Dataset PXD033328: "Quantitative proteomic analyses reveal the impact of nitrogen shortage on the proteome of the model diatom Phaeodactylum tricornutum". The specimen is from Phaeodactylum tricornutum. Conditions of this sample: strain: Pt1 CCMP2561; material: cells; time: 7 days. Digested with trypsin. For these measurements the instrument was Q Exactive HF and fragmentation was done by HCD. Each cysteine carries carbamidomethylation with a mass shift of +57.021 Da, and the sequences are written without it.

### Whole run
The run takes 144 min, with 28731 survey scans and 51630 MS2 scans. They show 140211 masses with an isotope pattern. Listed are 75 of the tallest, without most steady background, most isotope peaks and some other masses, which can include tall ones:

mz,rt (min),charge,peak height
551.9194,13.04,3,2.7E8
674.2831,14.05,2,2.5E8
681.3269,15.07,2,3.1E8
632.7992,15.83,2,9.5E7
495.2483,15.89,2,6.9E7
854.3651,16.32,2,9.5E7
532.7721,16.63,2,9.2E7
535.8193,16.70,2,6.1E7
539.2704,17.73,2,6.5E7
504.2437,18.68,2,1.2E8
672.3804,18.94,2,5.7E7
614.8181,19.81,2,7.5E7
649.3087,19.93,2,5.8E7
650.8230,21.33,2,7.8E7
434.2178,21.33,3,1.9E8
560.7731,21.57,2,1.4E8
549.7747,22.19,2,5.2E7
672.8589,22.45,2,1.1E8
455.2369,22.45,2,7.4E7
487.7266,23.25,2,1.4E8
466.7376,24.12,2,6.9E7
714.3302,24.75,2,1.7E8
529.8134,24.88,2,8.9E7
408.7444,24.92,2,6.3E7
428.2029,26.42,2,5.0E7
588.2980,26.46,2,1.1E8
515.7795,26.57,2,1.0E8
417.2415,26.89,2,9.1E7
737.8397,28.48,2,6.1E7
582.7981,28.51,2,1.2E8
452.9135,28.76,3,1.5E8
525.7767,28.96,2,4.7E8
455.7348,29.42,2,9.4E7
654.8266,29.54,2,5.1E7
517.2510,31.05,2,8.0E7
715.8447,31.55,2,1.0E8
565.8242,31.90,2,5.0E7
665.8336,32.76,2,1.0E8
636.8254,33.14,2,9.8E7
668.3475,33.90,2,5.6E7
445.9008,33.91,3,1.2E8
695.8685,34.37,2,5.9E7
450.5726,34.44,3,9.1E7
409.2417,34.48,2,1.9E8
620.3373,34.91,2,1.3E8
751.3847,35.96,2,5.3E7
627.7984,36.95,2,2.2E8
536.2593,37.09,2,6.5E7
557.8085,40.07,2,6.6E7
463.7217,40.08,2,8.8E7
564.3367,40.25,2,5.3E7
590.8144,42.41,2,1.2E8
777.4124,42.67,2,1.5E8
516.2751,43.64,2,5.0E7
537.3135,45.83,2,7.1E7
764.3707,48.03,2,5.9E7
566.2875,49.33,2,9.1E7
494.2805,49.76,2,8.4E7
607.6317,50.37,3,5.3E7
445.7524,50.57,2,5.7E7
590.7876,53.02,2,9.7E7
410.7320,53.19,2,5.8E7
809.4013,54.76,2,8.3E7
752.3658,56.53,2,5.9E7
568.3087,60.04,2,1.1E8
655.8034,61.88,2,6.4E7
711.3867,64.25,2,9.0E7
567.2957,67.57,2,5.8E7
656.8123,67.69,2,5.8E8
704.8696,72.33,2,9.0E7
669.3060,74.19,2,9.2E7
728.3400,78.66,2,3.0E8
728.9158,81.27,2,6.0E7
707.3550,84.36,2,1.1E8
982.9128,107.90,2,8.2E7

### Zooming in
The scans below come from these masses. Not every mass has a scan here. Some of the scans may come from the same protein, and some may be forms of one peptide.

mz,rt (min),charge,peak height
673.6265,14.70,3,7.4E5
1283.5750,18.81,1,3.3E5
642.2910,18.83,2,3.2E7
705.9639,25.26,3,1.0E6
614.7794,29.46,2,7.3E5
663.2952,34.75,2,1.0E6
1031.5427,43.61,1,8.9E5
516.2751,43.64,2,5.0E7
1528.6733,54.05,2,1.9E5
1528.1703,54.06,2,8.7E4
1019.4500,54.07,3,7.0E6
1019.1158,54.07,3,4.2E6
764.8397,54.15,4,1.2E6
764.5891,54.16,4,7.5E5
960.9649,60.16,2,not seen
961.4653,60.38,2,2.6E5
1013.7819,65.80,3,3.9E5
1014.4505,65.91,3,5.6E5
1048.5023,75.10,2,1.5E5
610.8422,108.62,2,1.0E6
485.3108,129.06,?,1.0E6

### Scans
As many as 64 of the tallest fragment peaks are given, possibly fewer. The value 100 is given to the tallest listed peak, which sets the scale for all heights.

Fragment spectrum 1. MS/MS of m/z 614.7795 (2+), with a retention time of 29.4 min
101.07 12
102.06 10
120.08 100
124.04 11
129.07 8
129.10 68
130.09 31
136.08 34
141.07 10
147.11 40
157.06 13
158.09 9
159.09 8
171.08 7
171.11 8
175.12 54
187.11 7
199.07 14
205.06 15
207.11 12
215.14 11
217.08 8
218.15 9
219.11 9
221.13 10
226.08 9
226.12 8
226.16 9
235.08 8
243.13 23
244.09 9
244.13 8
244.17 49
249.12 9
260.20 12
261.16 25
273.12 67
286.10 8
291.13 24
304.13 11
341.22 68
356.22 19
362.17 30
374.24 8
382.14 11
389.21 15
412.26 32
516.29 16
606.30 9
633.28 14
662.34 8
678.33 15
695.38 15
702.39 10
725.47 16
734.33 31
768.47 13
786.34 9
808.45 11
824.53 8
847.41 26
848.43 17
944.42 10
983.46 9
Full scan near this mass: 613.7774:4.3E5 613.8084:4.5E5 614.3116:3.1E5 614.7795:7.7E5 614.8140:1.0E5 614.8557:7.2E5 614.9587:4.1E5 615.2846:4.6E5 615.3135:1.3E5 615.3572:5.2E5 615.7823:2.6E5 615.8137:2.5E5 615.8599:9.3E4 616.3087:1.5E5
Call: FSM(+15.99)LTEDVDR (confidence 80%)
From: Isochorismatase-like domain-containing protein (PTTT1_LOCUS13558, A0A8J9T9B2), if the peptide is right
Fragment annotation:
- 102.06: imm E
- 120.08: imm F
- 158.09: y1-NH3
- 175.12: y1
- 207.11: a2
- 273.12: y2-NH3
- 362.17: int M(+15.99)LT
- 382.14: b3
- 389.21: y3
- 633.28: y5
- 734.33: y6
- 847.41: y7

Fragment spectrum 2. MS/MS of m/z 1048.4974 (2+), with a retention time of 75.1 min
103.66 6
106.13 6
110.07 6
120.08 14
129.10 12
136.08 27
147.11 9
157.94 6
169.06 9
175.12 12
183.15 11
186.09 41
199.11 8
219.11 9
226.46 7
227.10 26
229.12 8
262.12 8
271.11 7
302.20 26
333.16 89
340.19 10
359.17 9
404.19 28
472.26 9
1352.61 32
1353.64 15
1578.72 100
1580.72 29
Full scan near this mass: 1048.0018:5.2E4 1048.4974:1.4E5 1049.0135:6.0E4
Call: ANFALPEPEIEYSTETQR with an M+1 precursor (confidence 90%)
From: Uncharacterized protein (PHATRDRAFT_48745, B7G885)
Fragment annotation:
- 120.08: imm F
- 136.08: imm Y
- 169.06: b2-NH3
- 175.12: y1
- 186.09: b2
- 199.11: int PE-CO
- 219.11: int FA
- 227.10: int PE
- 262.12: int NF
- 333.16: b3
- 340.19: int LPE
- 404.19: b4
- 1352.61: y11
- 1578.72: y13

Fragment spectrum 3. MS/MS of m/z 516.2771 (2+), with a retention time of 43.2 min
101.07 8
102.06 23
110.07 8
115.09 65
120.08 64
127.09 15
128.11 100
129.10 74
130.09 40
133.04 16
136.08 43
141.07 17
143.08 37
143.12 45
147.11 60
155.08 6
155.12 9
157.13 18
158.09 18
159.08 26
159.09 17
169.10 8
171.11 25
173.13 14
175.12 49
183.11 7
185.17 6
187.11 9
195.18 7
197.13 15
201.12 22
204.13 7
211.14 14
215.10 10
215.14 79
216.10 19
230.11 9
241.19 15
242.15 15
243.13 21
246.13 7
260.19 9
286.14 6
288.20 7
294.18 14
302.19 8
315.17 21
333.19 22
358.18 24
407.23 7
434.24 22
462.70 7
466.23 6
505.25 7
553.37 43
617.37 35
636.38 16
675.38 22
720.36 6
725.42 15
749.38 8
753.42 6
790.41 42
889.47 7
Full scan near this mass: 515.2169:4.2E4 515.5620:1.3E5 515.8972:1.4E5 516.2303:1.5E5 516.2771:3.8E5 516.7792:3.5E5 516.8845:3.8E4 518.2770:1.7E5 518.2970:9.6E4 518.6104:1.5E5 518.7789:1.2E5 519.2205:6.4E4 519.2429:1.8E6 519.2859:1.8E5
Call: AAVDLQTWK (confidence 99%)
From: Uncharacterized protein (PHATRDRAFT_48745, B7G885)
Fragment annotation:
- 101.07: imm Q
- 115.09: a2
- 129.10: y1-H2O
- 130.09: y1-NH3
- 143.08: b2
- 147.11: y1
- 159.09: imm W
- 242.15: b3
- 286.14: int AVD
- 333.19: y2
- 434.24: y3
- 675.38: y5
- 790.41: y6
- 889.47: y7

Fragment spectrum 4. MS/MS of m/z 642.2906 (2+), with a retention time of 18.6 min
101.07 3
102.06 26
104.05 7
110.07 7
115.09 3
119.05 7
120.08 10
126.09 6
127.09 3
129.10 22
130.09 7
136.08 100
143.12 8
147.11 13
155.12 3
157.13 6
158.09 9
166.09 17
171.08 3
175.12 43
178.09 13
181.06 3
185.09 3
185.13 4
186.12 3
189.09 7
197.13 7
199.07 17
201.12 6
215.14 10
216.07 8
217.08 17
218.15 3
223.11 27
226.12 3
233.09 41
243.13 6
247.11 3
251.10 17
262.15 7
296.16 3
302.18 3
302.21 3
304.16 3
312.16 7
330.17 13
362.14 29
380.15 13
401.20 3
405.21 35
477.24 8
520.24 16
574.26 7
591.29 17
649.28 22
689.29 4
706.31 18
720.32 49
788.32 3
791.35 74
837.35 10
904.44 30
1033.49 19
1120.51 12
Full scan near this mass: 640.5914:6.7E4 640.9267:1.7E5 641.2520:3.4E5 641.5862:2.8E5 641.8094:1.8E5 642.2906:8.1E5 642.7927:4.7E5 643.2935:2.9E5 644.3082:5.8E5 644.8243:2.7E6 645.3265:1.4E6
Call: YSELAAEDTER (confidence 99%)
From: HMG box domain-containing protein (PHATRDRAFT_50240, B7GDF0)
Fragment annotation:
- 102.06: imm E
- 136.08: imm Y
- 157.13: int LA-CO
- 158.09: y1-NH3
- 175.12: y1
- 185.13: int LA
- 189.09: int SE-CO
- 199.07: int SE-H2O
- 215.14: int EL-CO
- 217.08: int SE
- 223.11: a2
- 233.09: b2-H2O
- 243.13: int EL
- 251.10: b2
- 304.16: y2
- 312.16: int SEL-H2O
- 330.17: int SEL
- 362.14: b3-H2O
- 380.15: b3
- 401.20: int SELA
- 405.21: y3
- 520.24: y4
- 649.28: y5
- 720.32: y6
- 791.35: y7
- 904.44: y8
- 1033.49: y9
- 1120.51: y10

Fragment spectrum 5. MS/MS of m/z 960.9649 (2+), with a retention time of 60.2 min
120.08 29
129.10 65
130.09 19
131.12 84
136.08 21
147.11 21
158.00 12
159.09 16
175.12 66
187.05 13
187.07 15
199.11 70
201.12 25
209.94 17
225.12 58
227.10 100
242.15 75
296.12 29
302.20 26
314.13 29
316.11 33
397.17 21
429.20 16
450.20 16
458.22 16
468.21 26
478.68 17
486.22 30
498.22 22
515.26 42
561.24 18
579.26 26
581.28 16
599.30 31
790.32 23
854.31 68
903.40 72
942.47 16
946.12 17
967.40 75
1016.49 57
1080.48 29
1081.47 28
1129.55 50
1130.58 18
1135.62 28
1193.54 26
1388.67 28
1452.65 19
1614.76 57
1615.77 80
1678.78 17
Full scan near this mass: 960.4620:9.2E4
Call: LQPESTALLLCDM(+15.99)QER with an M+1 precursor (confidence 90%)
From: Isochorismatase-like domain-containing protein (PTTT1_LOCUS13558, A0A8J9T9B2)
Fragment annotation:
- 175.12: y1
- 225.12: b2-NH3
- 242.15: b2
- 296.12: int PES-H2O
- 314.13: int PES
- 486.22: int PESTA
- 561.24: y4-H2O
- 579.26: y4
- 599.30: int PESTAL
- 790.32: y6-CH4SO
- 854.31: y6
- 903.40: y7-CH4SO
- 967.40: y7
- 1016.49: y8-CH4SO
- 1080.48: y8
- 1678.78: y14

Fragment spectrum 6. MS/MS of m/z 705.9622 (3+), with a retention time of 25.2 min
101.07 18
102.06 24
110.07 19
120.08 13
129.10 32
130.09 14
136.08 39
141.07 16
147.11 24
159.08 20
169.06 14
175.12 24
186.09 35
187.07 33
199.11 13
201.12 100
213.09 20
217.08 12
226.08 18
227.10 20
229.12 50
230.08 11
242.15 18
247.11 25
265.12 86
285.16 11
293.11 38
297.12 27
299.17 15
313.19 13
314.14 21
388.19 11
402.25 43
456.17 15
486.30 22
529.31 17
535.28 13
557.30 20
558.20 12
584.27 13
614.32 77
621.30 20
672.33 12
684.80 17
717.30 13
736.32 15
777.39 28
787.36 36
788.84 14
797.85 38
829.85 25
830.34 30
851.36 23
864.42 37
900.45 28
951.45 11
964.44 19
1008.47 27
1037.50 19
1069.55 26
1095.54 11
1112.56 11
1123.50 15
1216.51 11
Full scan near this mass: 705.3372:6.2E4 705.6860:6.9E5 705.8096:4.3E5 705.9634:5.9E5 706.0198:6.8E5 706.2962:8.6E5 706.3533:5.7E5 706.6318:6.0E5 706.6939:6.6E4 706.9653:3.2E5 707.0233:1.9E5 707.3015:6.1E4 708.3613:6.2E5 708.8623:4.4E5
Call: VENDPESEDHIDDEM(+15.99)LGR (confidence 90%)
From: HMG box domain-containing protein (PHATRDRAFT_50240, B7GDF0)
Fragment annotation:
- 102.06: imm E
- 110.07: imm H
- 175.12: y1
- 201.12: a2
- 229.12: b2
- 557.30: y5-CH4SO
- 621.30: y5
- 672.33: y6-CH4SO
- 736.32: y6
- 787.36: y7-CH4SO
- 797.85: y14-CH4SO²⁺
- 829.85: y14²⁺
- 851.36: y7
- 964.44: y8
- 1037.50: y9-CH4SO
- 1216.51: y10

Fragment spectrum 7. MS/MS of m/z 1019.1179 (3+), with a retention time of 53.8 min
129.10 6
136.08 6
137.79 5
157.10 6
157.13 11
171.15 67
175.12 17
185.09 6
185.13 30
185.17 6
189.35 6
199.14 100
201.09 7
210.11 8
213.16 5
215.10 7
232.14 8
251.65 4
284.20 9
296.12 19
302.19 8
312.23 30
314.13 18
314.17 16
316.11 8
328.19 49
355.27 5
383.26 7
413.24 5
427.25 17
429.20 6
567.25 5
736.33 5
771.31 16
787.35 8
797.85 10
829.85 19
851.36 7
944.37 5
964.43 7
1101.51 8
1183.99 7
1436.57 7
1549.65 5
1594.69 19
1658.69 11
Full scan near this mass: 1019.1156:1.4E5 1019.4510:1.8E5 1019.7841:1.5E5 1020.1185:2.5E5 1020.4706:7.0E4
Compared with scan 6, the neutral mass is about 939.47 Da heavier. The peaks in common include that scan's y1, y6, y7, y8 and y14²⁺.
Call: VVLAEDPSEVENDPESEDHIDDEM(+15.99)LGR (confidence 90%)
From: HMG box domain-containing protein (PHATRDRAFT_50240, B7GDF0)
Fragment annotation:
- 157.10: int PS-CO
- 157.13: int LA-CO
- 171.15: a2
- 175.12: y1
- 185.09: int PS
- 185.13: int LA
- 185.17: int VL-CO
- 199.14: b2
- 201.09: int AE
- 213.16: int VL
- 232.14: y2
- 284.20: int VLA
- 296.12: int PSE-H2O
- 312.23: b3
- 314.13: int PSE
- 314.17: int LAE
- 316.11: int AED
- 355.27: a4
- 383.26: b4
- 429.20: int LAED
- 736.33: y6
- 797.85: y14-CH4SO²⁺
- 829.85: y14²⁺
- 851.36: y7
- 944.37: y16²⁺
- 964.43: y8
- 1101.51: y9
- 1594.69: y14-CH4SO
- 1658.69: y14

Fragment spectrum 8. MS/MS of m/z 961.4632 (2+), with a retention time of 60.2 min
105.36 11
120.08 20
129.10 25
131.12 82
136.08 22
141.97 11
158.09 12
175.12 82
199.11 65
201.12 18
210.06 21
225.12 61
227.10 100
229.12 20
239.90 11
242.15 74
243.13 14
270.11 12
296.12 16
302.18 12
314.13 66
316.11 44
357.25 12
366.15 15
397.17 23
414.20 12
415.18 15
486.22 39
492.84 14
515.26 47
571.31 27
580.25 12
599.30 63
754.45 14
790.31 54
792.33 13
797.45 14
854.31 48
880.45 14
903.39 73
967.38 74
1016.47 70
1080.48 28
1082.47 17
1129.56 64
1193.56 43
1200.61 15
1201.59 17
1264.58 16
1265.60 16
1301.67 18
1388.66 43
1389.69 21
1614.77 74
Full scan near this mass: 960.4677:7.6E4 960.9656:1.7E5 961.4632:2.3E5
Call: LQPESTALLLCDM(+15.99)QER with an M+2 precursor (confidence 90%)
From: Isochorismatase-like domain-containing protein (PTTT1_LOCUS13558, A0A8J9T9B2)
Fragment annotation:
- 158.09: y1-NH3
- 175.12: y1
- 225.12: b2-NH3
- 242.15: b2
- 296.12: int PES-H2O
- 314.13: int PES
- 414.20: y3-H2O
- 415.18: int PEST
- 515.26: y4-CH4SO
- 599.30: int PESTAL
- 790.31: y6-CH4SO
- 854.31: y6
- 903.39: y7-CH4SO
- 967.38: y7
- 1016.47: y8-CH4SO
- 1080.48: y8
- 1129.56: y9-CH4SO
- 1193.56: y9
- 1264.58: y10
- 1614.77: y14-CH4SO

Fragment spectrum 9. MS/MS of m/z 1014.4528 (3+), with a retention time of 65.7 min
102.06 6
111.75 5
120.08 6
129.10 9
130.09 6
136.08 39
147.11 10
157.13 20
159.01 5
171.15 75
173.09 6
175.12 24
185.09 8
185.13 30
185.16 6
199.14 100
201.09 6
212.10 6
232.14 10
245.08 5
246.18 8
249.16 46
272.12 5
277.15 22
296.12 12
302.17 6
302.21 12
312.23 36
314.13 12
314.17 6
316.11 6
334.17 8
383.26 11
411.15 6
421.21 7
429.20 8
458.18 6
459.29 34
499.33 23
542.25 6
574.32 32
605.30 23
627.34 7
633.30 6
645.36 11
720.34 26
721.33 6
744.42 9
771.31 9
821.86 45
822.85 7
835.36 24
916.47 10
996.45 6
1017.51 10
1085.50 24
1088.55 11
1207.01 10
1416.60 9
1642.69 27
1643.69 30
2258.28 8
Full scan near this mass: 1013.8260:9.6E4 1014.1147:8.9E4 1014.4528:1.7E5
Call: VVLAEDPSEVENDPESEDHIDDEMLGR with an M+2 precursor (confidence 90%)
From: HMG box domain-containing protein (PHATRDRAFT_50240, B7GDF0)
Fragment annotation:
- 102.06: imm E
- 157.13: int LA-CO
- 171.15: a2
- 173.09: int AE-CO
- 175.12: y1
- 185.09: int PS
- 185.13: int LA
- 199.14: b2
- 201.09: int AE
- 232.14: y2
- 245.08: int ED
- 296.12: int PSE-H2O
- 312.23: b3
- 314.13: int PSE
- 314.17: int LAE
- 316.11: int AED
- 383.26: b4
- 458.18: int VEND
- 605.30: y5
- 627.34: b6
- 720.34: y6
- 821.86: y14²⁺
- 835.36: y7
- 1085.50: y9
- 1207.01: y21²⁺
- 1416.60: y12
- 1642.69: y14
- 1643.69: y14+i

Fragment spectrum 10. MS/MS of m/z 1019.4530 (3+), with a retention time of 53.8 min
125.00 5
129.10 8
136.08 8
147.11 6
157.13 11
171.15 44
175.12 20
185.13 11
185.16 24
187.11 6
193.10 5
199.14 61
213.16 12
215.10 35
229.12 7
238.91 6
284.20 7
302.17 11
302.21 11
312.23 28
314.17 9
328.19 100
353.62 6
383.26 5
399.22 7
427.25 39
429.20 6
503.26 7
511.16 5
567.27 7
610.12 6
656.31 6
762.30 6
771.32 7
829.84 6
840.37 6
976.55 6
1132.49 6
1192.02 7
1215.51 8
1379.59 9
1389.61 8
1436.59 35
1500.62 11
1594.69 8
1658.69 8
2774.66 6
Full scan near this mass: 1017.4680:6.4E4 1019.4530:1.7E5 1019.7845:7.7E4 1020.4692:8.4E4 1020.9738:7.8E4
Call: VVLAEDPSEVENDPESEDHIDDEM(+15.99)LGR with an M+1 precursor (confidence 55%)
From: HMG box domain-containing protein (PHATRDRAFT_50240, B7GDF0), if the peptide is right
Fragment annotation:
- 171.15: a2
- 175.12: y1
- 199.14: b2
- 284.20: int VLA
- 312.23: b3
- 314.17: int LAE
- 383.26: b4
- 429.20: int LAED
- 829.84: y14²⁺
- 1594.69: y14-CH4SO
- 1658.69: y14

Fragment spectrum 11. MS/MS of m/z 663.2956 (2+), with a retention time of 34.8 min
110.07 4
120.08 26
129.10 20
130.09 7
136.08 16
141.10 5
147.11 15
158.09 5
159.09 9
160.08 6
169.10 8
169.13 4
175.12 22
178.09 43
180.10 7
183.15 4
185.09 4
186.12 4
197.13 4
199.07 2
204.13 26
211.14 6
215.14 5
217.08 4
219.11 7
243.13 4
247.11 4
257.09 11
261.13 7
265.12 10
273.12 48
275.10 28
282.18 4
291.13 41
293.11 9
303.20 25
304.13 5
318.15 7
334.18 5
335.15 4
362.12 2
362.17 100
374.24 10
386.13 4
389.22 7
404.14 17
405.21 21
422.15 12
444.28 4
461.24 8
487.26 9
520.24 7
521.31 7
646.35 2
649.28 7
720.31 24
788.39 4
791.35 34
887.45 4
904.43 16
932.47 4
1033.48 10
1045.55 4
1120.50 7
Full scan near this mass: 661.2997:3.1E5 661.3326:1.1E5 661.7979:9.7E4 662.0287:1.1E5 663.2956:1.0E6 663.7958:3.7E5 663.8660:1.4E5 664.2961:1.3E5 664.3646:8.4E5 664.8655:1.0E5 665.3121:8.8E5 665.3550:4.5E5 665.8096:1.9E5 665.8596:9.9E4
Relative to scan 4, the neutral mass is about 42.01 Da heavier. The peaks in common include that scan's y3, y4, y5, y6, y7, y8, y9 and y10. Moved by the same mass: scan 4's b2 to 293.11, b3 to 422.15.
Call: (+42.01)-YSELAAEDTER (confidence 90%)
From: HMG box domain-containing protein (PHATRDRAFT_50240, B7GDF0)
Fragment annotation:
- 136.08: imm Y
- 158.09: y1-NH3
- 175.12: y1
- 178.09: a1
- 265.12: a2
- 275.10: b2-H2O
- 293.11: b2
- 404.14: b3-H2O
- 405.21: y3
- 422.15: b3
- 520.24: y4
- 649.28: y5
- 720.31: y6
- 791.35: y7
- 904.43: y8
- 1033.48: y9
- 1120.50: y10

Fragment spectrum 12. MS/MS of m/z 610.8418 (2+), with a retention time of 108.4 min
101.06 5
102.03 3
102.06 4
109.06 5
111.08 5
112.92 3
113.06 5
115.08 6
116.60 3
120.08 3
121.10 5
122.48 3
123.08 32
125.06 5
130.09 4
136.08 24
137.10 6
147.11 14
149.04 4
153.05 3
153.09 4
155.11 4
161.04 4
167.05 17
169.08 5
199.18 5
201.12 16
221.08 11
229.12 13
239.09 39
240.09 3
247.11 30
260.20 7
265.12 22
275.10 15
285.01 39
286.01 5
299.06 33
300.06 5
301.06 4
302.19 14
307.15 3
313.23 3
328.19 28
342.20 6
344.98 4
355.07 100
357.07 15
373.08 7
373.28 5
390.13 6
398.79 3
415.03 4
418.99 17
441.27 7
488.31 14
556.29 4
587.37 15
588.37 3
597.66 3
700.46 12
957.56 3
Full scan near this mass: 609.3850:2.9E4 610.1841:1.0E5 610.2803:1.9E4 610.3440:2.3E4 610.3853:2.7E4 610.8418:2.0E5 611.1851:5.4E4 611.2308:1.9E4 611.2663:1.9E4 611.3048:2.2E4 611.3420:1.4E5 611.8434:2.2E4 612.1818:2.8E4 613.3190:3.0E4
Call: EYDLLVDLIK (confidence 99%)
From: UDP-sulfoquinovose synthase, plastid (SQD1, B5Y493)
Fragment annotation:
- 102.06: a1
- 130.09: y1-NH3
- 136.08: imm Y
- 147.11: y1
- 260.20: y2
- 265.12: a2
- 275.10: b2-H2O
- 328.19: int LVD
- 342.20: int DLL
- 373.28: y3
- 390.13: b3-H2O
- 441.27: int DLLV
- 488.31: y4
- 587.37: y5
- 700.46: y6

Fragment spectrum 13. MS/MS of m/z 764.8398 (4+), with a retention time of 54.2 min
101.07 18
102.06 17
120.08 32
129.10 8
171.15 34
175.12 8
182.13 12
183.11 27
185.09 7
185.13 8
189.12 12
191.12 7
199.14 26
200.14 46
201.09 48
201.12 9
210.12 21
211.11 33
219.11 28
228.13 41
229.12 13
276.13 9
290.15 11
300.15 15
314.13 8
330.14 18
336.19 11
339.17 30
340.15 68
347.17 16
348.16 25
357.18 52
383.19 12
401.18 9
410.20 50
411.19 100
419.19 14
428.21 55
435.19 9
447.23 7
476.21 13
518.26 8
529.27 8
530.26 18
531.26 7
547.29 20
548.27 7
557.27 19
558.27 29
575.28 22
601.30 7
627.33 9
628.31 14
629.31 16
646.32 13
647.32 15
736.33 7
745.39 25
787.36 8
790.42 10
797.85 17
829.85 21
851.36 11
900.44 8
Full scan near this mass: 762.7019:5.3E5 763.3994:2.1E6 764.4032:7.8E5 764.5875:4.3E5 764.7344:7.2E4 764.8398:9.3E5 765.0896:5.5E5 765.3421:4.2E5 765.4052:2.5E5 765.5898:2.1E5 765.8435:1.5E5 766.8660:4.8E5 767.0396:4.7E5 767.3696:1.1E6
Call: VVLAEDPSEVENDPESEDHIDDEM(+15.99)LGR with an M+1 precursor (confidence 60%)
From: HMG box domain-containing protein (PHATRDRAFT_50240, B7GDF0), if the peptide is right
Fragment annotation:
- 102.06: imm E
- 171.15: a2
- 175.12: y1
- 199.14: b2
- 627.33: b6
- 736.33: y6
- 787.36: y7-CH4SO
- 797.85: y14-CH4SO²⁺
- 829.85: y14²⁺
- 851.36: y7
- 900.44: y8-CH4SO

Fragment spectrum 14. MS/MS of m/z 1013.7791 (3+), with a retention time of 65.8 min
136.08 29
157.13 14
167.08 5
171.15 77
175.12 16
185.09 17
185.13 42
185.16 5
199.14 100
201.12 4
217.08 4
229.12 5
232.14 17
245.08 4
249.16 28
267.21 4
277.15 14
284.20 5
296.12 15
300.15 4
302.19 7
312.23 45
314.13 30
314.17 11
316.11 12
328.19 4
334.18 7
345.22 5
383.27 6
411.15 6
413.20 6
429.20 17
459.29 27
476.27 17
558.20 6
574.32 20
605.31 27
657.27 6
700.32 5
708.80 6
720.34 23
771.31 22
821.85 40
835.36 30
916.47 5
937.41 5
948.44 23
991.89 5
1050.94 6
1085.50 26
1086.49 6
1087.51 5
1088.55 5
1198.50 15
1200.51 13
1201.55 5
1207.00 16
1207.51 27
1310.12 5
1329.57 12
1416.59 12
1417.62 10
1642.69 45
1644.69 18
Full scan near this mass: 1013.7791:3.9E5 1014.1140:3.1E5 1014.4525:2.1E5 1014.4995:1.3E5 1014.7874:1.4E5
Compared with scan 7, this peptide measures about 16.02 Da lighter. Shared peaks include that scan's b2, b3, b4, y1 and y2. Shifted by that mass, divided by the ion's charge: scan 7's y7 to 835.36, y8 to 948.44, y9 to 1085.50, y14 to 1642.69, y14²⁺ to 821.85.
Call: VVLAEDPSEVENDPESEDHIDDEMLGR (confidence 99%)
From: HMG box domain-containing protein (PHATRDRAFT_50240, B7GDF0)
Fragment annotation:
- 157.13: int LA-CO
- 167.08: int PS-H2O
- 171.15: a2
- 175.12: y1
- 185.09: int PS
- 185.13: int LA
- 199.14: b2
- 201.12: int EV-CO
- 217.08: int SE
- 229.12: int EV
- 232.14: y2
- 245.08: int ED
- 284.20: int VLA
- 296.12: int PSE-H2O
- 312.23: b3
- 314.13: int PSE
- 314.17: int LAE
- 316.11: int AED
- 345.22: y3
- 383.27: b4
- 413.20: int PSEV
- 429.20: int LAED
- 476.27: y4
- 558.20: int PESED
- 605.31: y5
- 708.80: y12²⁺
- 720.34: y6
- 821.85: y14²⁺
- 835.36: y7
- 948.44: y8
- 991.89: y17-H2O²⁺
- 1085.50: y9
- 1198.50: y21-NH3²⁺
- 1200.51: y10
- 1207.00: y21²⁺
- 1207.51: y21²⁺+i
- 1329.57: y11
- 1416.59: y12
- 1642.69: y14

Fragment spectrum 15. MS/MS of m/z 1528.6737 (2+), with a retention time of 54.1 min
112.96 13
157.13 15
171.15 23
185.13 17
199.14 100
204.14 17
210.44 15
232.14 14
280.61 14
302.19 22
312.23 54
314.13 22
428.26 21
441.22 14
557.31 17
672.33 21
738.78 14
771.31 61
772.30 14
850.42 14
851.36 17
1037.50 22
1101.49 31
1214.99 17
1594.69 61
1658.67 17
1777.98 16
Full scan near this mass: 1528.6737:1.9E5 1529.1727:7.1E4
Call: VVLAEDPSEVENDPESEDHIDDEM(+15.99)LGR with an M+1 precursor (confidence 90%)
From: HMG box domain-containing protein (PHATRDRAFT_50240, B7GDF0)
Fragment annotation:
- 171.15: a2
- 199.14: b2
- 232.14: y2
- 312.23: b3
- 314.13: int PSE
- 672.33: y6-CH4SO
- 851.36: y7
- 1037.50: y9-CH4SO
- 1101.49: y9
- 1214.99: y21²⁺
- 1594.69: y14-CH4SO
- 1658.67: y14

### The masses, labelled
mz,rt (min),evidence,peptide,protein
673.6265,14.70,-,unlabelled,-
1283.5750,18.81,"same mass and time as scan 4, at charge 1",YSELAAEDTER,HMG box domain-containing protein (B7GDF0)
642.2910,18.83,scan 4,YSELAAEDTER,HMG box domain-containing protein (B7GDF0)
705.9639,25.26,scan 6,VENDPESEDHIDDEM(+15.99)LGR,HMG box domain-containing protein (B7GDF0)
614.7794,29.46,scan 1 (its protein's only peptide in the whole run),FSM(+15.99)LTEDVDR (uncertain),"Isochorismatase-like domain-containing protein (A0A8J9T9B2), if the peptide is right (rests on one peptide)"
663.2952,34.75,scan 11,(+42.01)-YSELAAEDTER,HMG box domain-containing protein (B7GDF0)
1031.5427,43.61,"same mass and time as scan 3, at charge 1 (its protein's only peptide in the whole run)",AAVDLQTWK,Uncharacterized protein (B7G885) (rests on one peptide)
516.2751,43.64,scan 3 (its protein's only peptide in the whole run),AAVDLQTWK,Uncharacterized protein (B7G885) (rests on one peptide)
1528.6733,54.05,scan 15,VVLAEDPSEVENDPESEDHIDDEM(+15.99)LGR with an M+1 precursor,HMG box domain-containing protein (B7GDF0)
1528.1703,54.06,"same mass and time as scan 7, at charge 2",VVLAEDPSEVENDPESEDHIDDEM(+15.99)LGR,HMG box domain-containing protein (B7GDF0)
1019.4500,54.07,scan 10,VVLAEDPSEVENDPESEDHIDDEM(+15.99)LGR with an M+1 precursor (uncertain),"HMG box domain-containing protein (B7GDF0), if the peptide is right"
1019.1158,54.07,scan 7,VVLAEDPSEVENDPESEDHIDDEM(+15.99)LGR,HMG box domain-containing protein (B7GDF0)
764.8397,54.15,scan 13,VVLAEDPSEVENDPESEDHIDDEM(+15.99)LGR with an M+1 precursor (uncertain),"HMG box domain-containing protein (B7GDF0), if the peptide is right"
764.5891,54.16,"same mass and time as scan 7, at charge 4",VVLAEDPSEVENDPESEDHIDDEM(+15.99)LGR,HMG box domain-containing protein (B7GDF0)
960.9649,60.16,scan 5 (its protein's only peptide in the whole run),LQPESTALLLCDM(+15.99)QER with an M+1 precursor,Isochorismatase-like domain-containing protein (A0A8J9T9B2) (rests on one peptide)
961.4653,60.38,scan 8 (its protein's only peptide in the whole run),LQPESTALLLCDM(+15.99)QER with an M+2 precursor,Isochorismatase-like domain-containing protein (A0A8J9T9B2) (rests on one peptide)
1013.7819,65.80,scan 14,VVLAEDPSEVENDPESEDHIDDEMLGR,HMG box domain-containing protein (B7GDF0)
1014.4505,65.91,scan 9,VVLAEDPSEVENDPESEDHIDDEMLGR with an M+2 precursor,HMG box domain-containing protein (B7GDF0)
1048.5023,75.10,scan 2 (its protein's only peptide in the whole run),ANFALPEPEIEYSTETQR with an M+1 precursor,Uncharacterized protein (B7G885) (rests on one peptide)
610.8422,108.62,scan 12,EYDLLVDLIK,SQD1
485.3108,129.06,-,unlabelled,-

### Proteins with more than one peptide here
- Scans 2 and 3: 2 peptides of Uncharacterized protein (PHATRDRAFT_48745, B7G885). These scans cover residues 259-267 and 309-326 of its 347 residues.
- Scans 4, 6, 7, 9, 11, 14 and 15: 3 peptides of HMG box domain-containing protein (PHATRDRAFT_50240, B7GDF0). These scans cover residues 49-75 and 107-117 of its 295 residues. Scans 10 and 13 may belong here too.